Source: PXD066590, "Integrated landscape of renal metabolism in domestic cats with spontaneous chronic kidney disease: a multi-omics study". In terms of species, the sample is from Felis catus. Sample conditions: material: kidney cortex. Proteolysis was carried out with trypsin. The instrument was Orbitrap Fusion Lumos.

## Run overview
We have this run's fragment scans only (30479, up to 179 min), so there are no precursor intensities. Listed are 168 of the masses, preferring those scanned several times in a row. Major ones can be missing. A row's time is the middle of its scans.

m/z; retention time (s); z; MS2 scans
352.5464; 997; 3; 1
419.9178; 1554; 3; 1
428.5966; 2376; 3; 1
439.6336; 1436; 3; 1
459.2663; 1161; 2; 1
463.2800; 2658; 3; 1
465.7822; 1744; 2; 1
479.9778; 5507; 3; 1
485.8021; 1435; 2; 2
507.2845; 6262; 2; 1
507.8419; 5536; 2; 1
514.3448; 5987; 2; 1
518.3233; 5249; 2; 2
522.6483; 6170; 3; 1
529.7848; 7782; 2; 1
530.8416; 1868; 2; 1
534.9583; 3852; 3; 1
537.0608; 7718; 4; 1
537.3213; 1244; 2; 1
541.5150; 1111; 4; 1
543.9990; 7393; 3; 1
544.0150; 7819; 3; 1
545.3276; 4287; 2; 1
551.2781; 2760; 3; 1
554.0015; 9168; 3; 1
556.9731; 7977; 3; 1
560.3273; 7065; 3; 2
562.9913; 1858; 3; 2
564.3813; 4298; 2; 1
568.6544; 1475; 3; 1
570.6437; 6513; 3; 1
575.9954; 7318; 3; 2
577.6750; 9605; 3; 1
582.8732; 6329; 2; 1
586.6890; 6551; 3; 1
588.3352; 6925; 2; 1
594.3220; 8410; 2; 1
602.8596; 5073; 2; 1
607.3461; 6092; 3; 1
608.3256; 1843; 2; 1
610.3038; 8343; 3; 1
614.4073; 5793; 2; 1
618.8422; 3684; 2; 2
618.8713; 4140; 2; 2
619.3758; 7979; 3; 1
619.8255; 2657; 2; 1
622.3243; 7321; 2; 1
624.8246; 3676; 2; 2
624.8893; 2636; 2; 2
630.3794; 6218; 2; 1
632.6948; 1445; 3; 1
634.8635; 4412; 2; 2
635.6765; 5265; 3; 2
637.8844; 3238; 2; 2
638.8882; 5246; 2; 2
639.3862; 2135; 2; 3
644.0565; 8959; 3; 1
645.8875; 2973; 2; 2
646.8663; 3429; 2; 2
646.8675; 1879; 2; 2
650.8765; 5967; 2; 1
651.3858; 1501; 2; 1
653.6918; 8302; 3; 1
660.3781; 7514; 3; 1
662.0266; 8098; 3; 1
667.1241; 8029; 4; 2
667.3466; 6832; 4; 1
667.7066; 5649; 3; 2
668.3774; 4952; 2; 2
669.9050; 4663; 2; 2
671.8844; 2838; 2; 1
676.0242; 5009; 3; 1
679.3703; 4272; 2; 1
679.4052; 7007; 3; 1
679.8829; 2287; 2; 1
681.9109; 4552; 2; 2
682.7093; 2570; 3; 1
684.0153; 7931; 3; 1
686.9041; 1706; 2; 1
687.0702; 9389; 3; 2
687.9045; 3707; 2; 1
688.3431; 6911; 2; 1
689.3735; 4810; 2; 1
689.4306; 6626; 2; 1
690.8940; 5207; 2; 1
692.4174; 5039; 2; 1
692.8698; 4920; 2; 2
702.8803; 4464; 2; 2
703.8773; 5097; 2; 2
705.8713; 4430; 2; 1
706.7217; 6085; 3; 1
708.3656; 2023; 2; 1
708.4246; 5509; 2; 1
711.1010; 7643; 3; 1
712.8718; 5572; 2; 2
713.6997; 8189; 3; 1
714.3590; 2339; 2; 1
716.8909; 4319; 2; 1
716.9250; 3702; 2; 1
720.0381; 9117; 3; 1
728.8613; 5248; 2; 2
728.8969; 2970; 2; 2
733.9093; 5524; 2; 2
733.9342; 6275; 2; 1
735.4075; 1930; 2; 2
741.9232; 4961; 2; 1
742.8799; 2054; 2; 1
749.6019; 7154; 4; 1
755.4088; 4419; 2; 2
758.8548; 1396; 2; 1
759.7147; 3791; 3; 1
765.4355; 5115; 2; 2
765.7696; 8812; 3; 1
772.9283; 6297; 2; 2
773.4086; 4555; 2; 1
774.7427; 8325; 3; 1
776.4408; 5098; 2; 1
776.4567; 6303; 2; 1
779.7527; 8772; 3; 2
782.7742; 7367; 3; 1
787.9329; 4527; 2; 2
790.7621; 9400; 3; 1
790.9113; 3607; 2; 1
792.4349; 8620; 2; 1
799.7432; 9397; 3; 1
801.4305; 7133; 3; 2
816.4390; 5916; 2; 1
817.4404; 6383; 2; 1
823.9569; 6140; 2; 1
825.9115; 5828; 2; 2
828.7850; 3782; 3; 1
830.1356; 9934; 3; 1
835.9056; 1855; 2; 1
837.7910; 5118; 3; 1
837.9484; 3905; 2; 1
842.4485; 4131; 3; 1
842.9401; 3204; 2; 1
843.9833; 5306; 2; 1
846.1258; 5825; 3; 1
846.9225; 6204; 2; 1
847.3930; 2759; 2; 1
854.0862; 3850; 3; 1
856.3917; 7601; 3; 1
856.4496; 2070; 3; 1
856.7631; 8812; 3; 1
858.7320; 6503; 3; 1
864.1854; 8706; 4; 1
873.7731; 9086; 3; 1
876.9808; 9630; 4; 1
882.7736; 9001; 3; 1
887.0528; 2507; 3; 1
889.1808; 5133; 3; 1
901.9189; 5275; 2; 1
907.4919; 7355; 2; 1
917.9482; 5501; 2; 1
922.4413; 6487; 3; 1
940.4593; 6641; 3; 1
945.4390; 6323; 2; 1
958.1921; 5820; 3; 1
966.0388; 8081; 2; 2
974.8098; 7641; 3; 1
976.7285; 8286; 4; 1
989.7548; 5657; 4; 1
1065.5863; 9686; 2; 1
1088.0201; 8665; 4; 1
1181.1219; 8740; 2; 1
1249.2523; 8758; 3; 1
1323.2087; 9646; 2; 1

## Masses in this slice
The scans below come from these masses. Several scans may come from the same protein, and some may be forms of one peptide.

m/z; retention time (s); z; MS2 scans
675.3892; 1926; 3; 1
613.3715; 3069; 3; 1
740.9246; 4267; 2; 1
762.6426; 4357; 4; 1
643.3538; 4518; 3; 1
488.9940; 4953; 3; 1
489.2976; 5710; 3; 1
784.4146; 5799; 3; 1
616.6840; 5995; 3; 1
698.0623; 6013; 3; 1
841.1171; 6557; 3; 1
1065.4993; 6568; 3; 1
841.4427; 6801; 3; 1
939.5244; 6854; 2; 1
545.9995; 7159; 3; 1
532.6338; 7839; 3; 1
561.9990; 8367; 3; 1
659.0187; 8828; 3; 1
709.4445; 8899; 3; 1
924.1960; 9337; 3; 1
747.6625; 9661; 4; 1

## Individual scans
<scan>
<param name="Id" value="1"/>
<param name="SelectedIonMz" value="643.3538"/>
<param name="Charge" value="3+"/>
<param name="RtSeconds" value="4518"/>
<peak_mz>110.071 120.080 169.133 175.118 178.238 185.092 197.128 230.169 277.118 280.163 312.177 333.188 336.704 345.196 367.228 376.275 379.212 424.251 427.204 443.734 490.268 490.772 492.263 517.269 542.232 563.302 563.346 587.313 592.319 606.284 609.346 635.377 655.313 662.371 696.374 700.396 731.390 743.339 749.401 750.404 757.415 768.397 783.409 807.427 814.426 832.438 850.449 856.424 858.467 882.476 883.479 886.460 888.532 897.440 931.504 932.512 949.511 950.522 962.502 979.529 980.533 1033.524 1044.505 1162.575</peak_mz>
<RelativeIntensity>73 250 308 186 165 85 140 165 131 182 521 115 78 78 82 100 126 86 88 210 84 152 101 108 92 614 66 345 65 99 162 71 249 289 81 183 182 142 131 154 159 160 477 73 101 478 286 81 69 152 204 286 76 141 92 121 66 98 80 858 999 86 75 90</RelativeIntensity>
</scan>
Hits: {"(tmt)-DFAVSTVPVSSPSHLR": 0.98}
From: DDAH family member 2, ADMA-independent (DDAH2, A0ABI7Y2B1)
Fragment matches: 110.071 is Imm-H; 120.080 is Imm-F; 169.133 is int. VP-CO; 175.118 is y1+; 185.092 is int. SP; 197.128 is int. VP; 230.169 is intact tag; 345.196 is b1+; 490.268 is y9++; 492.263 is b2+; 563.302 is b3+; 592.319 is y5-NH3+; 609.346 is y5+; 662.371 is b4+; 696.374 is y6+; 731.390 is b5-H2O+; 749.401 is b5+; 783.409 is y7+; 832.438 is b6-H2O+; 850.449 is b6+; 882.476 is y8+; 931.504 is b7-H2O+; 949.511 is b7+; 962.502 is y9-NH3+; 979.529 is y9+; 980.533 is y9+ isotope

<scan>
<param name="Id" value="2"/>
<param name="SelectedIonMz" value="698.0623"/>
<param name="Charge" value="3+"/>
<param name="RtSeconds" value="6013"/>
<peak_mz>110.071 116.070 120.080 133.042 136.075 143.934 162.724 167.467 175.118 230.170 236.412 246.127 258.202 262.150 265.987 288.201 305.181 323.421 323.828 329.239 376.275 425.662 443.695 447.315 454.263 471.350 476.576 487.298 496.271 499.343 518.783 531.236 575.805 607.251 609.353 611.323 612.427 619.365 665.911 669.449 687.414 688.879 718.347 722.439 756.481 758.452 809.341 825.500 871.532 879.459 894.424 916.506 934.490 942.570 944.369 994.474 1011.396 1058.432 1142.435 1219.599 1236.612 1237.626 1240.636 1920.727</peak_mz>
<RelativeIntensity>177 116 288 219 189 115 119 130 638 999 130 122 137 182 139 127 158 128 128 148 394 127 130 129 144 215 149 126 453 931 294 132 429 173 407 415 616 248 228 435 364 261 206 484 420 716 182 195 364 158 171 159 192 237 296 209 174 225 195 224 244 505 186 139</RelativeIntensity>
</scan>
Hits: {"(tmt)-EHIIGQENAIATVGAAIR": 0.99}
From: Caseinolytic mitochondrial matrix peptidase chaperone subunit B (CLPB, A0ABI7YLT9)
Fragment matches: 110.071 is Imm-H; 175.118 is y1+; 230.170 is intact tag; 288.201 is y2+; 305.181 is b3++; 454.263 is b6++; 487.298 is y5+; 496.271 is b2+; 518.783 is b7++; 575.805 is b8++; 609.353 is b3+; 611.323 is b9++; 687.414 is y7+; 722.439 is b4+; 758.452 is y8+; 871.532 is y9+; 942.570 is y10+

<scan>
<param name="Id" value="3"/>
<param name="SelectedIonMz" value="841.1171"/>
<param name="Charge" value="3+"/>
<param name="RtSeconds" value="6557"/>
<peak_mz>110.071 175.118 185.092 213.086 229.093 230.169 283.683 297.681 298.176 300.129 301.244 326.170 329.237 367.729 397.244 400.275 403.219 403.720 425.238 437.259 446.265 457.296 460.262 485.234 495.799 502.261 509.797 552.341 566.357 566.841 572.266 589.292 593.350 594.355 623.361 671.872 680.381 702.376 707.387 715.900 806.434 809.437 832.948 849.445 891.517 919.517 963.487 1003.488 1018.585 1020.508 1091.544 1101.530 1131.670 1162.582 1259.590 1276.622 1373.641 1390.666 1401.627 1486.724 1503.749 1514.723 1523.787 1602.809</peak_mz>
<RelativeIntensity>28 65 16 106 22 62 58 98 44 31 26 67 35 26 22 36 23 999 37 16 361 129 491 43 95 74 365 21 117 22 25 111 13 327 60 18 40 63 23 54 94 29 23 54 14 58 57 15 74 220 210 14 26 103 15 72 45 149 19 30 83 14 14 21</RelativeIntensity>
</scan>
Hits: {"(tmt)-VAGHPDIVINNAAGNFISPTER": 0.99}
From: 2,4-dienoyl-CoA reductase 1 (NADK, A0ABI7YMC4)
Fragment matches: 110.071 is Imm-H; 175.118 is y1+; 185.092 is int. SP; 213.086 is int. PD; 229.093 is int. NN; 230.169 is intact tag; 297.681 is b4++; 298.176 is int. ISP; 300.129 is int. NNA; 301.244 is a1+; 326.170 is int. PDI; 329.237 is b1+; 400.275 is b2+; 403.720 is b6++; 425.238 is int. PDIV; 457.296 is b3+; 460.262 is b7++; 485.234 is y4-NH3+; 502.261 is y4+; 509.797 is b8++; 566.357 is a4+; 572.266 is y5-NH3+; 589.292 is y5+; 594.355 is b4+; 623.361 is b10++; 671.872 is b11-NH3++; 680.381 is b11++; 702.376 is y6+; 707.387 is b12-NH3++; 715.900 is b12++; 806.434 is b6+; 849.445 is y7+; 891.517 is a7+; 919.517 is b7+; 963.487 is y8+; 1003.488 is y9-NH3+; 1018.585 is b8+; 1020.508 is y9+; 1091.544 is y10+; 1131.670 is b9+; 1162.582 is y11+; 1259.590 is y12-NH3+; 1276.622 is y12+; 1373.641 is y13-NH3+; 1390.666 is y13+; 1486.724 is y14-NH3+; 1503.749 is y14+; 1602.809 is y15+

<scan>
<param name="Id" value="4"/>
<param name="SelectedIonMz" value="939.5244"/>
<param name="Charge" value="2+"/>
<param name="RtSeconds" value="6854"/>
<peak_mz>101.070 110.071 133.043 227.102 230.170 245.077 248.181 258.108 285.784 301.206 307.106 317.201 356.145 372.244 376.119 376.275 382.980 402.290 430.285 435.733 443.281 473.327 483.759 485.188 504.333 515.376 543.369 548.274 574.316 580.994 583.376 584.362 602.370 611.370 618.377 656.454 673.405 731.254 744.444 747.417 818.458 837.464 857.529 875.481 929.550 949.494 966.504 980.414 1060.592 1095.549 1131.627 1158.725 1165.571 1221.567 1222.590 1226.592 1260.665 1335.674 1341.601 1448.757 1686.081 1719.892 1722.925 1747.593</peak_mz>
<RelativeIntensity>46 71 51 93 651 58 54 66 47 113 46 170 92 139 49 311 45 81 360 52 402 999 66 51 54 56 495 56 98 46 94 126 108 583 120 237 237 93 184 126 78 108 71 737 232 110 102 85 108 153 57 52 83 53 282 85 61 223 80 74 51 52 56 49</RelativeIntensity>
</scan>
Hits: {"(tmt)-SLLLGTDMAENQK(tmt)": 0.99}
From: Pyridine nucleotide-disulfide oxidoreductase domain-containing protein 2 (PYROXD2, A0ABI7YAR8)
Fragment matches: 101.070 is Imm-Q; 230.170 is intact tag; 317.201 is b1+; 376.275 is y1+; 402.290 is a2+; 430.285 is b2+; 504.333 is y2+; 515.376 is a3+; 543.369 is b3+; 618.377 is y3+; 656.454 is b4+; 747.417 is y4+; 818.458 is y5+; 929.550 is b7+; 949.494 is y6+; 1060.592 is b8+; 1131.627 is b9+; 1165.571 is y8+; 1222.590 is y9+; 1260.665 is b10+; 1335.674 is y10+; 1448.757 is y11+

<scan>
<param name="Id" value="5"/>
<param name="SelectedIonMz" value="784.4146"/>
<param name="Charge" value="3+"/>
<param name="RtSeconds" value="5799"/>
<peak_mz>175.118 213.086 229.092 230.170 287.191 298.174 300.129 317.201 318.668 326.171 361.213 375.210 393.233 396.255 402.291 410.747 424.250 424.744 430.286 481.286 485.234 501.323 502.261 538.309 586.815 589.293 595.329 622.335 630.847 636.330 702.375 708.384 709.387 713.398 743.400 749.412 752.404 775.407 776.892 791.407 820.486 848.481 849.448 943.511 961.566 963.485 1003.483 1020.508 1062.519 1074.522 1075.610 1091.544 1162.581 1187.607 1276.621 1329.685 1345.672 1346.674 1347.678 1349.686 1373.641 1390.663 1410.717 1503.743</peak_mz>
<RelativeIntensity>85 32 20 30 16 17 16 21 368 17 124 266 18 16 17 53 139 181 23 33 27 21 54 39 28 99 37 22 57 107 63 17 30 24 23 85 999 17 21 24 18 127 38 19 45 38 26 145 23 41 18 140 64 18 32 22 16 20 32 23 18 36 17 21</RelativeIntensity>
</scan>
Against scan 3, this peptide measures about 170.11 Da lighter. Shared peaks include that scan's y7+, y8+, y9+, y10+, y11+, y12+, y13+ and y14+. Shifted by that mass, divided by the ion's charge: that scan's b3+ to 287.191 (b1+ here), b4+ to 424.250 (b2+ here), b6+ to 636.330 (b4+ here), b6++ to 318.668 (b4++ here), b7+ to 749.412 (b5+ here).
Hits: {"(tmt)-GHPDIVINNAAGNFISPTER": 0.99}
From: 2,4-dienoyl-CoA reductase 1 (NADK, A0ABI7YMC4)
Fragment matches: 175.118 is y1+; 213.086 is int. PD; 229.092 is int. NN; 230.170 is intact tag; 287.191 is b1+; 298.174 is int. ISP; 300.129 is int. NNA; 318.668 is b4++; 326.171 is int. PDI; 375.210 is b5++; 396.255 is a2+; 424.250 is b2+; 424.744 is b6++; 481.286 is b7++; 485.234 is y4-NH3+; 502.261 is y4+; 538.309 is b8++; 586.815 is b9-NH3++; 589.293 is y5+; 595.329 is b9++; 622.335 is b10-NH3++; 630.847 is b10++; 636.330 is b4+; 702.375 is y6+; 749.412 is b5+; 820.486 is a6+; 848.481 is b6+; 849.448 is y7+; 961.566 is b7+; 963.485 is y8+; 1003.483 is y9-NH3+; 1020.508 is y9+; 1074.522 is y10-NH3+; 1075.610 is b8+; 1091.544 is y10+; 1162.581 is y11+; 1276.621 is y12+; 1373.641 is y13-NH3+; 1390.663 is y13+; 1503.743 is y14+

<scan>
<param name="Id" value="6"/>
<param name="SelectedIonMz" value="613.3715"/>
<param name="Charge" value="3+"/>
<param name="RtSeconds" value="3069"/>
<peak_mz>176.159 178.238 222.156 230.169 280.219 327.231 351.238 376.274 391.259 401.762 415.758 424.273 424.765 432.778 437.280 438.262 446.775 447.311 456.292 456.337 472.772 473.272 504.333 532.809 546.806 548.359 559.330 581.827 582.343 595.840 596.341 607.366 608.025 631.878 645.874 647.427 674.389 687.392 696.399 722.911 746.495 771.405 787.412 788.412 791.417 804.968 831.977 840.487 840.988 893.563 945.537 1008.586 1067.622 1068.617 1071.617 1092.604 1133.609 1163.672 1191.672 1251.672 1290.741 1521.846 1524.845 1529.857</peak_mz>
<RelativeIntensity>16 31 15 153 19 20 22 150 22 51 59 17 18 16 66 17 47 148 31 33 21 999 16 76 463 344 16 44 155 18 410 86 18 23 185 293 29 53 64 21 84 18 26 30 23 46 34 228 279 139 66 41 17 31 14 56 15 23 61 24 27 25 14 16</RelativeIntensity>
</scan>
Hits: {"(tmt)-K(tmt)NEDFVVTAK(tmt)": 0.99}
From: Complement C3 (C3, A0ABI8ASK7)
Fragment matches: 230.169 is intact tag; 351.238 is b2++; 376.274 is y1+; 415.758 is b3++; 447.311 is y2+; 473.272 is b4++; 546.806 is b5++; 548.359 is y3+; 596.341 is b6++; 607.366 is precursor-H2O+++; 645.874 is b7++; 647.427 is y4+; 687.392 is b8-H2O++; 696.399 is b8++; 722.911 is b9-H2O++; 746.495 is y5+; 893.563 is y6+; 945.537 is b4+; 1008.586 is y7+; 1092.604 is b5+; 1163.672 is a6+; 1191.672 is b6+; 1251.672 is y9+; 1290.741 is b7+

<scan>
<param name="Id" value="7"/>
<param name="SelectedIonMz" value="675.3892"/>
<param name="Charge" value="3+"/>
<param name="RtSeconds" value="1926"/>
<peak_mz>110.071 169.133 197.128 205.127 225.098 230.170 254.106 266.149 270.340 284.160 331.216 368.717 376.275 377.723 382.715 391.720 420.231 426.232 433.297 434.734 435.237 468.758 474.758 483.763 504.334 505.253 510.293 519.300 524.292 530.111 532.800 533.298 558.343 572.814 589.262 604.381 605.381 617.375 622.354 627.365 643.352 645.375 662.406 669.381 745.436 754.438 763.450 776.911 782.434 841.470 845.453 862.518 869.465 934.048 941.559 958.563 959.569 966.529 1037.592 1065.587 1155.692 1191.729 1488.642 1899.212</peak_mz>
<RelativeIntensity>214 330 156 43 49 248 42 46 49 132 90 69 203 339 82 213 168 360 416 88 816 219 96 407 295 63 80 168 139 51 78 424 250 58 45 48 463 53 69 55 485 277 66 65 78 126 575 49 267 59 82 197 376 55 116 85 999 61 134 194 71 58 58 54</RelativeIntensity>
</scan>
Hits: {"(tmt)-TVQSHSPVPVSATAGK(tmt)": 0.99}
From: MSP domain-containing protein (VAPB, A0ABI7WI99)
Fragment matches: 110.071 is Imm-H; 169.133 is int. PV-CO; 197.128 is int. PV; 225.098 is int. SH; 230.170 is intact tag; 266.149 is int. SPV-H2O; 284.160 is int. SPV; 331.216 is b1+; 376.275 is y1+; 382.715 is b5-H2O++; 391.720 is b5++; 426.232 is b6-H2O++; 433.297 is y2+; 435.237 is b6++; 474.758 is b7-H2O++; 483.763 is b7++; 504.334 is y3+; 524.292 is b8-H2O++; 533.298 is b8++; 558.343 is b3+; 572.814 is b9-H2O++; 605.381 is y4+; 622.354 is b10-H2O++; 627.365 is b4-H2O+; 645.375 is b4+; 669.381 is precursor-H2O+++; 745.436 is y6-H2O+; 754.438 is a5+; 763.450 is y6+; 782.434 is b5+; 841.470 is a6+; 862.518 is y7+; 869.465 is b6+; 941.559 is y8-H2O+; 959.569 is y8+; 1037.592 is a8+; 1065.587 is b8+; 1155.692 is y10+

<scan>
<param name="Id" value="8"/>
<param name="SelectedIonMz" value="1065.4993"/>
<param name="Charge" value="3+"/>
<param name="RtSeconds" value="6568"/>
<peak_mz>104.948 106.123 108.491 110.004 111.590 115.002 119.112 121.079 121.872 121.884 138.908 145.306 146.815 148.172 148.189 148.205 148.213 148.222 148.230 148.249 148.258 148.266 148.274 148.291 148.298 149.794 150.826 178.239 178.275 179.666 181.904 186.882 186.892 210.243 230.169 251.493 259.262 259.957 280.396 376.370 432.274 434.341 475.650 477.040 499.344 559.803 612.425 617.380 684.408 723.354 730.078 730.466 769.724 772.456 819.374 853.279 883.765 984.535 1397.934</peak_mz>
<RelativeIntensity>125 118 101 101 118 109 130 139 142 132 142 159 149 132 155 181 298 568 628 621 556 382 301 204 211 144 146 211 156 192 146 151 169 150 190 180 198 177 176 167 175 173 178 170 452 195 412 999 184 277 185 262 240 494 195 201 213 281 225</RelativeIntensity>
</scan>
Hits: {"(tmt)-AVVLC(cam)PDAQSQC(cam)PDGSTC(cam)C(cam)ELPSGK(tmt)": 0.90}
From: G-protein coupled receptors family 2 profile 1 domain-containing protein (GRN, A0ABI7ZKN1)
Fragment matches: 230.169 is intact tag; 499.344 is b3+; 612.425 is b4+; 617.380 is y4+; 730.466 is y5+; 772.456 is b5+; 984.535 is b7+

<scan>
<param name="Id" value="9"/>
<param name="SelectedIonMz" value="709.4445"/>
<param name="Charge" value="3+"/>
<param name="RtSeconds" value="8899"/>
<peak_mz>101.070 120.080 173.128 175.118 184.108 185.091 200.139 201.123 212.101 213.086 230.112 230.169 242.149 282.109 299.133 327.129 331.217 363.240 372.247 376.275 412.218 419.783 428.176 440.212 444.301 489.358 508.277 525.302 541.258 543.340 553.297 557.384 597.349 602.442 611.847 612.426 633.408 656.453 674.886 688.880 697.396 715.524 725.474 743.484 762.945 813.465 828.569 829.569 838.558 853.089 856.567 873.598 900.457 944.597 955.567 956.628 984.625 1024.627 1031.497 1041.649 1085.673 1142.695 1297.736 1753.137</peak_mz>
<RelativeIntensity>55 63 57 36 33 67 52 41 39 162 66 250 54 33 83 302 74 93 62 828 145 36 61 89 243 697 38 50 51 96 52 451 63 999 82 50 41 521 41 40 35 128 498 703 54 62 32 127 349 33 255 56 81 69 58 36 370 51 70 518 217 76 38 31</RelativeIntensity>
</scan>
Hits: {"(tmt)-TIIVSIQTPDNILIK(tmt)": 0.99}
From: Complement C3 (C3, A0ABI8ASK7)
Fragment matches: 101.070 is Imm-Q; 173.128 is int. SI-CO; 185.091 is int. PD-CO; 201.123 is int. SI; 212.101 is int. QT-H2O; 213.086 is int. PD; 230.112 is int. QT; 230.169 is intact tag; 242.149 is int. IQ; 327.129 is int. PDN; 331.217 is b1+; 376.275 is y1+; 428.176 is int. TPDN; 440.212 is int. PDNI; 444.301 is b2+; 489.358 is y2+; 553.297 is int. PDNIL; 557.384 is b3+; 602.442 is y3+; 656.453 is b4+; 715.524 is y4+; 725.474 is b5-H2O+; 743.484 is b5+; 828.569 is a6+; 829.569 is y5+; 838.558 is b6-H2O+; 856.567 is b6+; 944.597 is y6+; 956.628 is a7+; 984.625 is b7+; 1024.627 is y7-NH3+; 1041.649 is y7+; 1085.673 is b8+; 1142.695 is y8+

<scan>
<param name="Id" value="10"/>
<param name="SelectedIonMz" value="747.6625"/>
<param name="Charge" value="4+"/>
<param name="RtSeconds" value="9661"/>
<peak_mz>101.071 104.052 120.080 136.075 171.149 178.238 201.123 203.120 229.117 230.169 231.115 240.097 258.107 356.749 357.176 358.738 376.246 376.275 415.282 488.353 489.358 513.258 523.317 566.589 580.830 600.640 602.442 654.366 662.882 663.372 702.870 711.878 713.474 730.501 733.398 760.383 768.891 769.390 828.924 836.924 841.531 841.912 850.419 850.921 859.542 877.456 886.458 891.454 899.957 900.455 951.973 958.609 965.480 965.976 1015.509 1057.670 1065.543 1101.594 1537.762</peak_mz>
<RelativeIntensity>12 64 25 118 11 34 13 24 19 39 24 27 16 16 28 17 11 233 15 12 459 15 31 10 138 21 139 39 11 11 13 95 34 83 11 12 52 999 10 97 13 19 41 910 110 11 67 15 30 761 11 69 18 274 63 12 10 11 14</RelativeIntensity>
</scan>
Hits: {"(tmt)-K(tmt)ELSEDFDDYVMVVEQIIK(tmt)": 0.99}
From: Complement C3 (C3, A0ABI8ASK7)
Fragment matches: 101.071 is Imm-Q; 104.052 is Imm-M; 120.080 is Imm-F; 136.075 is Imm-Y; 201.123 is int. LS; 203.120 is int. VM-CO; 229.117 is int. VE; 230.169 is intact tag; 231.115 is int. VM; 240.097 is int. EQ-H2O; 258.107 is int. EQ; 357.176 is int. VEQ; 358.738 is b2++; 376.275 is y1+; 415.282 is b3++; 489.358 is y2+; 523.317 is b5++; 580.830 is b6++; 602.442 is y3+; 654.366 is b7++; 702.870 is b8-H2O++; 711.878 is b8++; 713.474 is y4-NH3+; 730.501 is y4+; 760.383 is b9-H2O++; 769.390 is b9++; 841.531 is y5-H2O+; 841.912 is b10-H2O++; 850.921 is b10++; 859.542 is y5+; 891.454 is b11-H2O++; 900.455 is b11++; 958.609 is y6+; 965.976 is b12++; 1015.509 is b13++; 1057.670 is y7+; 1537.762 is b9+

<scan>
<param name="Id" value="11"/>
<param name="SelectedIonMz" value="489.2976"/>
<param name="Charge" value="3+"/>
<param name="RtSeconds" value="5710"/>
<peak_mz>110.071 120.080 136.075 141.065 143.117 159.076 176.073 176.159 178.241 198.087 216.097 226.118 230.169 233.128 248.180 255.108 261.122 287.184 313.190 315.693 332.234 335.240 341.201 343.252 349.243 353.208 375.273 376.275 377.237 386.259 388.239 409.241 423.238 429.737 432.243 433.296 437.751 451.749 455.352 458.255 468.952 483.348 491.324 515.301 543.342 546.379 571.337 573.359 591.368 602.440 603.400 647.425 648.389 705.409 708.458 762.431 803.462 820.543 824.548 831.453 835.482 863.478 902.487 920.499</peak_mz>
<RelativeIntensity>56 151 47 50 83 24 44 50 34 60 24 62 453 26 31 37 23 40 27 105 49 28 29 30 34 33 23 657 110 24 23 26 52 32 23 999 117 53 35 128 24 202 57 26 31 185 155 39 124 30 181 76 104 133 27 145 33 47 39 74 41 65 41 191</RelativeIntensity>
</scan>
Hits: {"(tmt)-FITGGGTGLGK(tmt)": 0.99}
From: 2,4-dienoyl-CoA reductase 1 (NADK, A0ABI7YMC4)
Fragment matches: 120.080 is Imm-F; 141.065 is int. TG-H2O; 159.076 is int. TG; 198.087 is int. TGG-H2O; 216.097 is int. TGG; 230.169 is intact tag; 349.243 is a1+; 376.275 is y1+; 377.237 is b1+; 433.296 is y2+; 546.379 is y3+; 573.359 is b3-H2O+; 591.368 is b3+; 603.400 is y4+; 648.389 is b4+; 705.409 is b5+; 762.431 is b6+; 835.482 is a7+; 863.478 is b7+; 902.487 is b8-H2O+; 920.499 is b8+

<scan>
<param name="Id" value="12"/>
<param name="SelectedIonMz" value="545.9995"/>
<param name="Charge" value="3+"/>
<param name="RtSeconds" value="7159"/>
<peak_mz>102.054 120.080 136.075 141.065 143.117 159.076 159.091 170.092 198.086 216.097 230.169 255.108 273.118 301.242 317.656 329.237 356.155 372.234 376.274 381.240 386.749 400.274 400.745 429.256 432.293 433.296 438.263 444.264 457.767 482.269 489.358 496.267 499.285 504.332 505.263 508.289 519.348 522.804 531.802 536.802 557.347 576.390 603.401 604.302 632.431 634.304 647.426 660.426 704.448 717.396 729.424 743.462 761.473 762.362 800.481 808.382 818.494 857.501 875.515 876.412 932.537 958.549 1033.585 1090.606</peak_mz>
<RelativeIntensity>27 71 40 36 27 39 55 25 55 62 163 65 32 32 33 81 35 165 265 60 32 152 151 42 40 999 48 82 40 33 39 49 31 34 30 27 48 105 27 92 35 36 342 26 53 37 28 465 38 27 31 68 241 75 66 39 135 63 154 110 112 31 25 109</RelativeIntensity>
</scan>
Against scan 11, the neutral mass is about 170.11 Da heavier. Recurring here: that scan's y1+, y2+ and y4+. Moved by the same mass: that scan's b3+ to 761.473 (b5+ here), b4+ to 818.494 (b6+ here), b5+ to 875.515 (b7+ here), b6+ to 932.537 (b8+ here), b7+ to 1033.585 (b9+ here).
Hits: {"(tmt)-VAFITGGGTGLGK(tmt)": 0.99}
From: 2,4-dienoyl-CoA reductase 1 (NADK, A0ABI7YMC4)
Fragment matches: 120.080 is Imm-F; 141.065 is int. TG-H2O; 159.076 is int. TG; 198.086 is int. TGG-H2O; 216.097 is int. TGG; 230.169 is intact tag; 273.118 is int. TGGG; 301.242 is a1+; 329.237 is b1+; 372.234 is y6-H2O++; 376.274 is y1+; 381.240 is y6++; 400.274 is b2+; 400.745 is y7-H2O++; 429.256 is y8-H2O++; 433.296 is y2+; 438.263 is y8++; 519.348 is a3+; 603.401 is y4+; 632.431 is a4+; 660.426 is b4+; 704.448 is y5+; 743.462 is b5-H2O+; 761.473 is b5+; 800.481 is b6-H2O+; 818.494 is b6+; 857.501 is b7-H2O+; 875.515 is b7+; 932.537 is b8+; 958.549 is y9-H2O+; 1033.585 is b9+; 1090.606 is b10+

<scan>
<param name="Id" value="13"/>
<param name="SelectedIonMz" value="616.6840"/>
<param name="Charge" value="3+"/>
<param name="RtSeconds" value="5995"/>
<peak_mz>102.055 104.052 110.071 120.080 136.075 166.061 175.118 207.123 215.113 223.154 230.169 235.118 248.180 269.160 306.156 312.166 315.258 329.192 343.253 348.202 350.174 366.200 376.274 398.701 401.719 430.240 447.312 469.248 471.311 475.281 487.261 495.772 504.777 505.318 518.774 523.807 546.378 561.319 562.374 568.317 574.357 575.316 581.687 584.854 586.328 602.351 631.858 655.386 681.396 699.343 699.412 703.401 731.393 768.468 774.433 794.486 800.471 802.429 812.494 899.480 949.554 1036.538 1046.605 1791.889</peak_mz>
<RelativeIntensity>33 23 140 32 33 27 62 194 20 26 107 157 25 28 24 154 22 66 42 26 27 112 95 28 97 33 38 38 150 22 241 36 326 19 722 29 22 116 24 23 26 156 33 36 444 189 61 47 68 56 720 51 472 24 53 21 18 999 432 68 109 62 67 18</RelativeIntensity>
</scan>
Hits: {"(tmt)-LQMEAPHIIVGTPGR": 0.99}
From: a variant or close relative of RNA helicase (EIF4A2, A0ABI7ZCN2)
Fragment matches: 102.055 is Imm-E; 104.052 is Imm-M; 110.071 is Imm-H; 175.118 is y1+; 207.123 is int. PH-CO; 215.113 is y2-NH3+; 230.169 is intact tag; 235.118 is int. PH; 306.156 is int. APH; 312.166 is y3-NH3+; 315.258 is a1+; 329.192 is y3+; 343.253 is b1+; 348.202 is int. PHI; 430.240 is y4+; 469.248 is y5-H2O+; 471.311 is b2+; 475.281 is y9++; 487.261 is y5+; 518.774 is b7++; 523.807 is y10++; 568.317 is y6-H2O+; 574.357 is a3+; 575.316 is b8++; 586.328 is y6+; 602.351 is b3+; 631.858 is b9++; 681.396 is b10++; 699.412 is y7+; 703.401 is a4+; 731.393 is b4+; 774.433 is a5+; 794.486 is y8-H2O+; 802.429 is b5+; 812.494 is y8+; 899.480 is b6+; 949.554 is y9+; 1036.538 is b7+; 1046.605 is y10+

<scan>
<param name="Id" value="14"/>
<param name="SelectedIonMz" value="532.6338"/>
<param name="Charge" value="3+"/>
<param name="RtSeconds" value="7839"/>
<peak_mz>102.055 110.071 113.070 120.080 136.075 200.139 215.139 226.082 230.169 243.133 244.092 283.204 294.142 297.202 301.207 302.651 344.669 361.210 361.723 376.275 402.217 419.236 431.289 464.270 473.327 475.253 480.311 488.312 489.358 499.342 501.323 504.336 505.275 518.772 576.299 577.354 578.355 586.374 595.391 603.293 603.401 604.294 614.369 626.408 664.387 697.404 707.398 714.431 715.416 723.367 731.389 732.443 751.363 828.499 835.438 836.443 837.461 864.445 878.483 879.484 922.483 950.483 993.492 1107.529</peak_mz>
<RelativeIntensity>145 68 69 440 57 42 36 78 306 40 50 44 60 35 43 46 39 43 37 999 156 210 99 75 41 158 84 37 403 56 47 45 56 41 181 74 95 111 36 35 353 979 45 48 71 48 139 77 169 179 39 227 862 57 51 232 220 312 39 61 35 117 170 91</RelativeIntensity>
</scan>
Hits: {"(tmt)-MNEFLENIK(tmt)": 0.99}
From: NIPSNAP domain-containing protein (NIPSNAP3B, A0ABI7WQD2)
Fragment matches: 102.055 is Imm-E; 120.080 is Imm-F; 215.139 is int. LE-CO; 226.082 is int. NE-H2O; 230.169 is intact tag; 243.133 is int. LE; 244.092 is int. NE; 361.210 is b1+; 376.275 is y1+; 475.253 is b2+; 489.358 is y2+; 576.299 is a3+; 586.374 is y3-NH3+; 603.401 is y3+; 604.294 is b3+; 714.431 is y4-H2O+; 715.416 is y4-NH3+; 723.367 is a4+; 732.443 is y4+; 751.363 is b4+; 828.499 is y5-NH3+; 864.445 is b5+; 993.492 is b6+; 1107.529 is b7+

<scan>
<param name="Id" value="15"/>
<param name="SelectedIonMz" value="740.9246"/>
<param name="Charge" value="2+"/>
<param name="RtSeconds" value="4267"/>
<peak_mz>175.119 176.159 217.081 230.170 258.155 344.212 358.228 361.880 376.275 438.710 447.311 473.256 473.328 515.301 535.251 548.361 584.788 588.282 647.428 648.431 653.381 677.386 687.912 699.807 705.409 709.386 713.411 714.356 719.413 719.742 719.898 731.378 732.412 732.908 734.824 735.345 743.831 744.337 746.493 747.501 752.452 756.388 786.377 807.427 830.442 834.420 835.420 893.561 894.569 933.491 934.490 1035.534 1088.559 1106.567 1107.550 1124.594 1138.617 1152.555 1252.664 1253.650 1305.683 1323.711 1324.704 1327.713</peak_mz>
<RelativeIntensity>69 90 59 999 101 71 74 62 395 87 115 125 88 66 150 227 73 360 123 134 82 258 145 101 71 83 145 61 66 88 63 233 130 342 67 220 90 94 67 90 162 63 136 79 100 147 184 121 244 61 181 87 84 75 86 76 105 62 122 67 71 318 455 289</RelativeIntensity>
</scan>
Compared with scan 6, the neutral mass is about 357.26 Da lighter. Recurring here: scan 6's y1+, y2+, y3+, y4+, y5+ and y6+. Shifted by that mass: that scan's b4+ to 588.282 (b3+ here), b5+ to 735.345 (b4+ here), b6+ to 834.420 (b5+ here), b7+ to 933.491 (b6+ here).
Hits: {"(tmt)-NEDFVVTAK(tmt)": 0.99}
From: Complement C3 (C3, A0ABI8ASK7)
Fragment matches: 230.170 is intact tag; 344.212 is b1+; 376.275 is y1+; 447.311 is y2+; 473.256 is b2+; 548.361 is y3+; 588.282 is b3+; 647.428 is y4+; 732.412 is precursor-NH3++; 735.345 is b4+; 746.493 is y5+; 834.420 is b5+; 893.561 is y6+; 933.491 is b6+; 1088.559 is b8-NH3+
Another precursor seems to contribute: (tmt)-DGLTDVYNK(tmt) (2+), giving 515.301 is b3+; 653.381 is y3+; 731.378 is b5+; 752.452 is y4+; 830.442 is b6+; 1107.550 is b8+

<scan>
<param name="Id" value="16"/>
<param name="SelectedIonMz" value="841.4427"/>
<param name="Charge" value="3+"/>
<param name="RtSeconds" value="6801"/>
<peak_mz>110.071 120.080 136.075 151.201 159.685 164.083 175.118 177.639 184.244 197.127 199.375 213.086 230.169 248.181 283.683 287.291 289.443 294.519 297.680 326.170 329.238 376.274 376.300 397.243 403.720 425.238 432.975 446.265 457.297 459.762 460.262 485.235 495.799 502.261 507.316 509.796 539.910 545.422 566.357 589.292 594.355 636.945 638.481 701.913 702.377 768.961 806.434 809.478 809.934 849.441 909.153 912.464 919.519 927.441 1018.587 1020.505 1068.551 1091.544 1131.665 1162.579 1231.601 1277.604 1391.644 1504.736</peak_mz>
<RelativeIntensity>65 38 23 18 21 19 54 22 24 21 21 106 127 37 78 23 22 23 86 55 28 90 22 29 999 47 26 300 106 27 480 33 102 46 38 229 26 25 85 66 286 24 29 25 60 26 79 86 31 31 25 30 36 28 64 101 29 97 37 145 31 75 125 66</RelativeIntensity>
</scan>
Compared with scan 3, this peptide measures about 0.98 Da heavier. Recurring here: that scan's y1+, y4+, y5+, y6+, y7+, y9+, y10+ and y11+. Moved by the same mass: scan 3's y12+ to 1277.604, y13+ to 1391.644, y14+ to 1504.736.
Hits: {"(tmt)-VAGHPDIVINN(deam)AAGNFISPTER": 0.98}
From: 2,4-dienoyl-CoA reductase 1 (NADK, A0ABI7YMC4)
Fragment matches: 110.071 is Imm-H; 120.080 is Imm-F; 175.118 is y1+; 213.086 is int. PD; 230.169 is intact tag; 297.680 is b4++; 326.170 is int. PDI; 329.238 is b1+; 403.720 is b6++; 425.238 is int. PDIV; 457.297 is b3+; 460.262 is b7++; 485.235 is y4-NH3+; 502.261 is y4+; 509.796 is b8++; 566.357 is a4+; 589.292 is y5+; 594.355 is b4+; 702.377 is y6+; 806.434 is b6+; 849.441 is y7+; 919.519 is b7+; 1018.587 is b8+; 1020.505 is y9+; 1091.544 is y10+; 1131.665 is b9+; 1162.579 is y11+; 1277.604 is y12+; 1391.644 is y13+; 1504.736 is y14+

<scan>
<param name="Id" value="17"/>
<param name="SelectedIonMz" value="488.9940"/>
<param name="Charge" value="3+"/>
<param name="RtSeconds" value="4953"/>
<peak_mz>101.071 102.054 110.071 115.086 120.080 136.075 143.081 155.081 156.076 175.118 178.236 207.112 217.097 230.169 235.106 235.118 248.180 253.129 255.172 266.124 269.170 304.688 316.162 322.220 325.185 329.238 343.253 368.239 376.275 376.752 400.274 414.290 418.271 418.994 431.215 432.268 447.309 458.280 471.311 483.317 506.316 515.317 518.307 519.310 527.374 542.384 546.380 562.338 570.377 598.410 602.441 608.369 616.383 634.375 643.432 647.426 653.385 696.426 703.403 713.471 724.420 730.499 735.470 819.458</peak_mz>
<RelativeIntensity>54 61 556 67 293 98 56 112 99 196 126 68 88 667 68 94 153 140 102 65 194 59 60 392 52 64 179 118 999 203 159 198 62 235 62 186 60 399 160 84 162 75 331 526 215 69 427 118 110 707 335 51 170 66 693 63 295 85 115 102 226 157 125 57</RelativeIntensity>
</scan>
Hits: {"(tmt)-LAIAHQLIK(tmt)": 0.99}
From: NAD(+) diphosphatase (NUDT13, A0ABI7ZQ66)
Fragment matches: 101.071 is Imm-Q; 110.071 is Imm-H; 230.169 is intact tag; 343.253 is b1+; 368.239 is b5++; 376.275 is y1+; 414.290 is b2+; 432.268 is b6++; 483.317 is precursor-NH3+++; 527.374 is b3+; 598.410 is b4+; 602.441 is y3+; 713.471 is y4-NH3+; 730.499 is y4+; 735.470 is b5+

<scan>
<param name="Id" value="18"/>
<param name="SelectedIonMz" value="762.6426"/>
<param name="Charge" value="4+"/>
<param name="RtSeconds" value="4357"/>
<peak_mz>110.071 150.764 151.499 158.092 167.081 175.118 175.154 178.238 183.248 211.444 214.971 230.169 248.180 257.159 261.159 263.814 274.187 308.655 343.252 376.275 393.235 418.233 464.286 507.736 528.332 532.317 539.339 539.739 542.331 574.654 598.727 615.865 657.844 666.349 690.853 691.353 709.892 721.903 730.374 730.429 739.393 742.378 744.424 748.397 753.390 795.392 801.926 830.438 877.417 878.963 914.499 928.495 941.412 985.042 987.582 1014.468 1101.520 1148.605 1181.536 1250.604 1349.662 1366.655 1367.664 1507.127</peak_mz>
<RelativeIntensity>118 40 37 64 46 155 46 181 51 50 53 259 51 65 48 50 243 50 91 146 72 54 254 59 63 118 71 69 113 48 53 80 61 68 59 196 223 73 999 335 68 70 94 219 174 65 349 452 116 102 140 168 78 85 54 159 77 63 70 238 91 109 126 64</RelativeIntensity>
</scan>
Hits: {"(tmt)-QK(tmt)PDGVFQEDGPVIHQEM(ox)TGGFR as its M+1 isotope": 0.99}
From: Complement C3 (C3, A0ABI8ASK7)
Fragment matches: 110.071 is Imm-H; 158.092 is y1-NH3+; 175.118 is y1+; 230.169 is intact tag; 464.286 is b4++; 539.739 is y9++; 542.331 is b6++; 615.865 is b7++; 801.926 is b10++; 830.438 is b11++; 877.417 is y8-CH4SO+; 878.963 is b12++; 928.495 is b13++; 941.412 is y8+; 985.042 is b14++; 1014.468 is y9-CH4SO+

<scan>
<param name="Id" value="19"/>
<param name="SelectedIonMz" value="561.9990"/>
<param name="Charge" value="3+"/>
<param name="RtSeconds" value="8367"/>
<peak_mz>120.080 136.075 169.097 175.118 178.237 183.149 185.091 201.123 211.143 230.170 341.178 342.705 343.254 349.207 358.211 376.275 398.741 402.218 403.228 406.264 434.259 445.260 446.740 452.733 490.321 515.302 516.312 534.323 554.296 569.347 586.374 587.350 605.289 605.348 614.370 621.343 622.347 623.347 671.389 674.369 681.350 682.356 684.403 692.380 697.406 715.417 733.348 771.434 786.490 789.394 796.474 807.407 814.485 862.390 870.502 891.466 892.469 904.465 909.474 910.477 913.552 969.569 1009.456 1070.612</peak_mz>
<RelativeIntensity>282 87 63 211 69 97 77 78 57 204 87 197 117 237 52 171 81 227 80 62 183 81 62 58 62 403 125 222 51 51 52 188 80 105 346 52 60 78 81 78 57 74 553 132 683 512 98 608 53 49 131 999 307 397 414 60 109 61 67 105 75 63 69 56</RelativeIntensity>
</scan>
Hits: {"(tmt)-GDIVTVVSPALLDR": 0.99}
From: Cadherin-13 (CDH13, A0ABI7WFR5)
Fragment matches: 169.097 is int. PA; 175.118 is y1+; 185.091 is int. SP; 201.123 is int. VT; 230.170 is intact tag; 342.705 is y6++; 402.218 is b2+; 403.228 is y3+; 515.302 is b3+; 516.312 is y4+; 586.374 is a4+; 587.350 is y5+; 614.370 is b4+; 684.403 is y6+; 697.406 is b5-H2O+; 715.417 is b5+; 771.434 is y7+; 786.490 is a6+; 796.474 is b6-H2O+; 814.485 is b6+; 870.502 is y8+; 913.552 is b7+; 969.569 is y9+; 1070.612 is y10+

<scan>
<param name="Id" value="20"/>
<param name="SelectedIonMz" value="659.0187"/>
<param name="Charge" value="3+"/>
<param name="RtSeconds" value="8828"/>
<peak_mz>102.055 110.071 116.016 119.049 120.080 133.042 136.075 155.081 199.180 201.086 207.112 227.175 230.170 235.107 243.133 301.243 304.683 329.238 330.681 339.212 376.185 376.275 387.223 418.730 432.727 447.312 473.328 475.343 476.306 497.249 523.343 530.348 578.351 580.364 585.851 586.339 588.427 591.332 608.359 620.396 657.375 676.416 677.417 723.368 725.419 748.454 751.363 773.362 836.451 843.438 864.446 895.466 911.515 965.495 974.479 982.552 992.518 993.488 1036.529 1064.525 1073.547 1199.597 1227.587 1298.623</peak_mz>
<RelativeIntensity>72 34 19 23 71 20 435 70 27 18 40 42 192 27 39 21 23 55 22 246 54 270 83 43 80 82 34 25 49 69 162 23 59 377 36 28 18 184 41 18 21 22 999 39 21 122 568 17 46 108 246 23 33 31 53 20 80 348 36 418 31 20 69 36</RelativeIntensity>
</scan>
Hits: {"(tmt)-VFDC(cam)IEAYAPGFK(tmt)": 0.99}
From: Pyridine nucleotide-disulfide oxidoreductase domain-containing protein 2 (PYROXD2, A0ABI7YAR8)
Fragment matches: 102.055 is Imm-E; 120.080 is Imm-F; 133.042 is Imm-C(cam); 136.075 is Imm-Y; 155.081 is int. PG; 201.086 is int. EA; 207.112 is int. AY-CO; 230.170 is intact tag; 235.107 is int. AY; 243.133 is int. IE; 301.243 is a1+; 329.238 is b1+; 339.212 is y4++; 376.275 is y1+; 476.306 is b2+; 523.343 is y2+; 580.364 is y3+; 591.332 is b3+; 677.417 is y4+; 723.368 is a4+; 748.454 is y5+; 751.363 is b4+; 836.451 is a5+; 864.446 is b5+; 911.515 is y6+; 965.495 is a6+; 982.552 is y7+; 993.488 is b6+; 1036.529 is a7+; 1064.525 is b7+; 1199.597 is a8+; 1227.587 is b8+; 1298.623 is b9+

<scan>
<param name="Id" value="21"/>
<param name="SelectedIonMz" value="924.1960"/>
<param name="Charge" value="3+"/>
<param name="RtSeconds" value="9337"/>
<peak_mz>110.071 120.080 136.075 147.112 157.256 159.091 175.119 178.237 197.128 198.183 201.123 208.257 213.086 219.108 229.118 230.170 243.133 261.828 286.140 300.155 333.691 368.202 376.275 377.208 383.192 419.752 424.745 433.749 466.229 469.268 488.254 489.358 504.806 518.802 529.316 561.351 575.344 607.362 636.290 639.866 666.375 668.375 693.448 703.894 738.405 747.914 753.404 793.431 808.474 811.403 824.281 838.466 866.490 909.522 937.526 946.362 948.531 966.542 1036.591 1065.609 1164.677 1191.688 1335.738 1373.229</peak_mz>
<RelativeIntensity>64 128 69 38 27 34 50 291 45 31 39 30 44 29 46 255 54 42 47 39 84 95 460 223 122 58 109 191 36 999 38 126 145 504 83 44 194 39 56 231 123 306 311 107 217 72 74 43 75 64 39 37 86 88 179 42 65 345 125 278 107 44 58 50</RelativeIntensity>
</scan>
Hits: {"(tmt)-DALHSLAVLEGASLVVGTDGFIK(tmt)": 0.99}
From: Probable imidazolonepropionase (AMDHD1, A0ABI7XUB9)
Fragment matches: 110.071 is Imm-H; 120.080 is Imm-F; 201.123 is int. SL; 230.170 is intact tag; 243.133 is int. LE; 300.155 is int. LEG; 333.691 is b4++; 368.202 is b5-H2O++; 376.275 is y1+; 377.208 is b5++; 424.745 is b6-H2O++; 433.749 is b6++; 469.268 is b7++; 489.358 is y2+; 518.802 is b8++; 529.316 is b3+; 575.344 is b9++; 639.866 is b10++; 666.375 is b4+; 668.375 is b11++; 693.448 is y4+; 703.894 is b12++; 738.405 is b13-H2O++; 753.404 is b5+; 808.474 is y5+; 866.490 is b6+; 909.522 is y6+; 937.526 is b7+; 948.531 is y7-H2O+; 966.542 is y7+; 1036.591 is b8+; 1065.609 is y8+; 1164.677 is y9+; 1335.738 is b11+

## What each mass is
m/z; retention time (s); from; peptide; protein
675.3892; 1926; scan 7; (tmt)-TVQSHSPVPVSATAGK(tmt); VAPB
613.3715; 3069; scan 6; (tmt)-K(tmt)NEDFVVTAK(tmt); Complement C3 (A0ABI8ASK7)
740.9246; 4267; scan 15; (tmt)-NEDFVVTAK(tmt); Complement C3 (A0ABI8ASK7)
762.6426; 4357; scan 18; (tmt)-QK(tmt)PDGVFQEDGPVIHQEM(ox)TGGFR as its M+1 isotope; Complement C3 (A0ABI8ASK7)
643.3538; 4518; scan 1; (tmt)-DFAVSTVPVSSPSHLR; DDAH2
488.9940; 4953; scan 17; (tmt)-LAIAHQLIK(tmt); NUDT13
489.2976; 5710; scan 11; (tmt)-FITGGGTGLGK(tmt); NADK
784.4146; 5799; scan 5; (tmt)-GHPDIVINNAAGNFISPTER; NADK
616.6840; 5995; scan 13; (tmt)-LQMEAPHIIVGTPGR; a variant or close relative of EIF4A2
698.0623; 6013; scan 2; (tmt)-EHIIGQENAIATVGAAIR; CLPB
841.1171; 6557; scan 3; (tmt)-VAGHPDIVINNAAGNFISPTER; NADK
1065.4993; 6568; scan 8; (tmt)-AVVLC(cam)PDAQSQC(cam)PDGSTC(cam)C(cam)ELPSGK(tmt); GRN
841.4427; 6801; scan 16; (tmt)-VAGHPDIVINN(deam)AAGNFISPTER; NADK
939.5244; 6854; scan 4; (tmt)-SLLLGTDMAENQK(tmt); PYROXD2
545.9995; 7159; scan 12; (tmt)-VAFITGGGTGLGK(tmt); NADK
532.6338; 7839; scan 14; (tmt)-MNEFLENIK(tmt); NIPSNAP3B
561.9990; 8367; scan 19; (tmt)-GDIVTVVSPALLDR; CDH13
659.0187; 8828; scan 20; (tmt)-VFDC(cam)IEAYAPGFK(tmt); PYROXD2
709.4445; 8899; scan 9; (tmt)-TIIVSIQTPDNILIK(tmt); Complement C3 (A0ABI8ASK7)
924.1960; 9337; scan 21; (tmt)-DALHSLAVLEGASLVVGTDGFIK(tmt); AMDHD1
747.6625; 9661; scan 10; (tmt)-K(tmt)ELSEDFDDYVMVVEQIIK(tmt); Complement C3 (A0ABI8ASK7)

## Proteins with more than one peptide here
- Scans 3, 5, 11, 12 and 16: 4 peptides of 2,4-dienoyl-CoA reductase 1 (NADK, A0ABI7YMC4). These scans cover residues 258-270 and 331-352 of its 532 residues.
- Scans 4 and 20: 2 peptides of Pyridine nucleotide-disulfide oxidoreductase domain-containing protein 2 (PYROXD2, A0ABI7YAR8). These scans cover residues 134-146 and 483-495 of its 581 residues.
- Scans 6, 9, 10, 15 and 18: 5 peptides of Complement C3 (C3, A0ABI8ASK7). These scans cover residues 162-176, 1113-1135, 1404-1413 and 1630-1648 of its 1741 residues.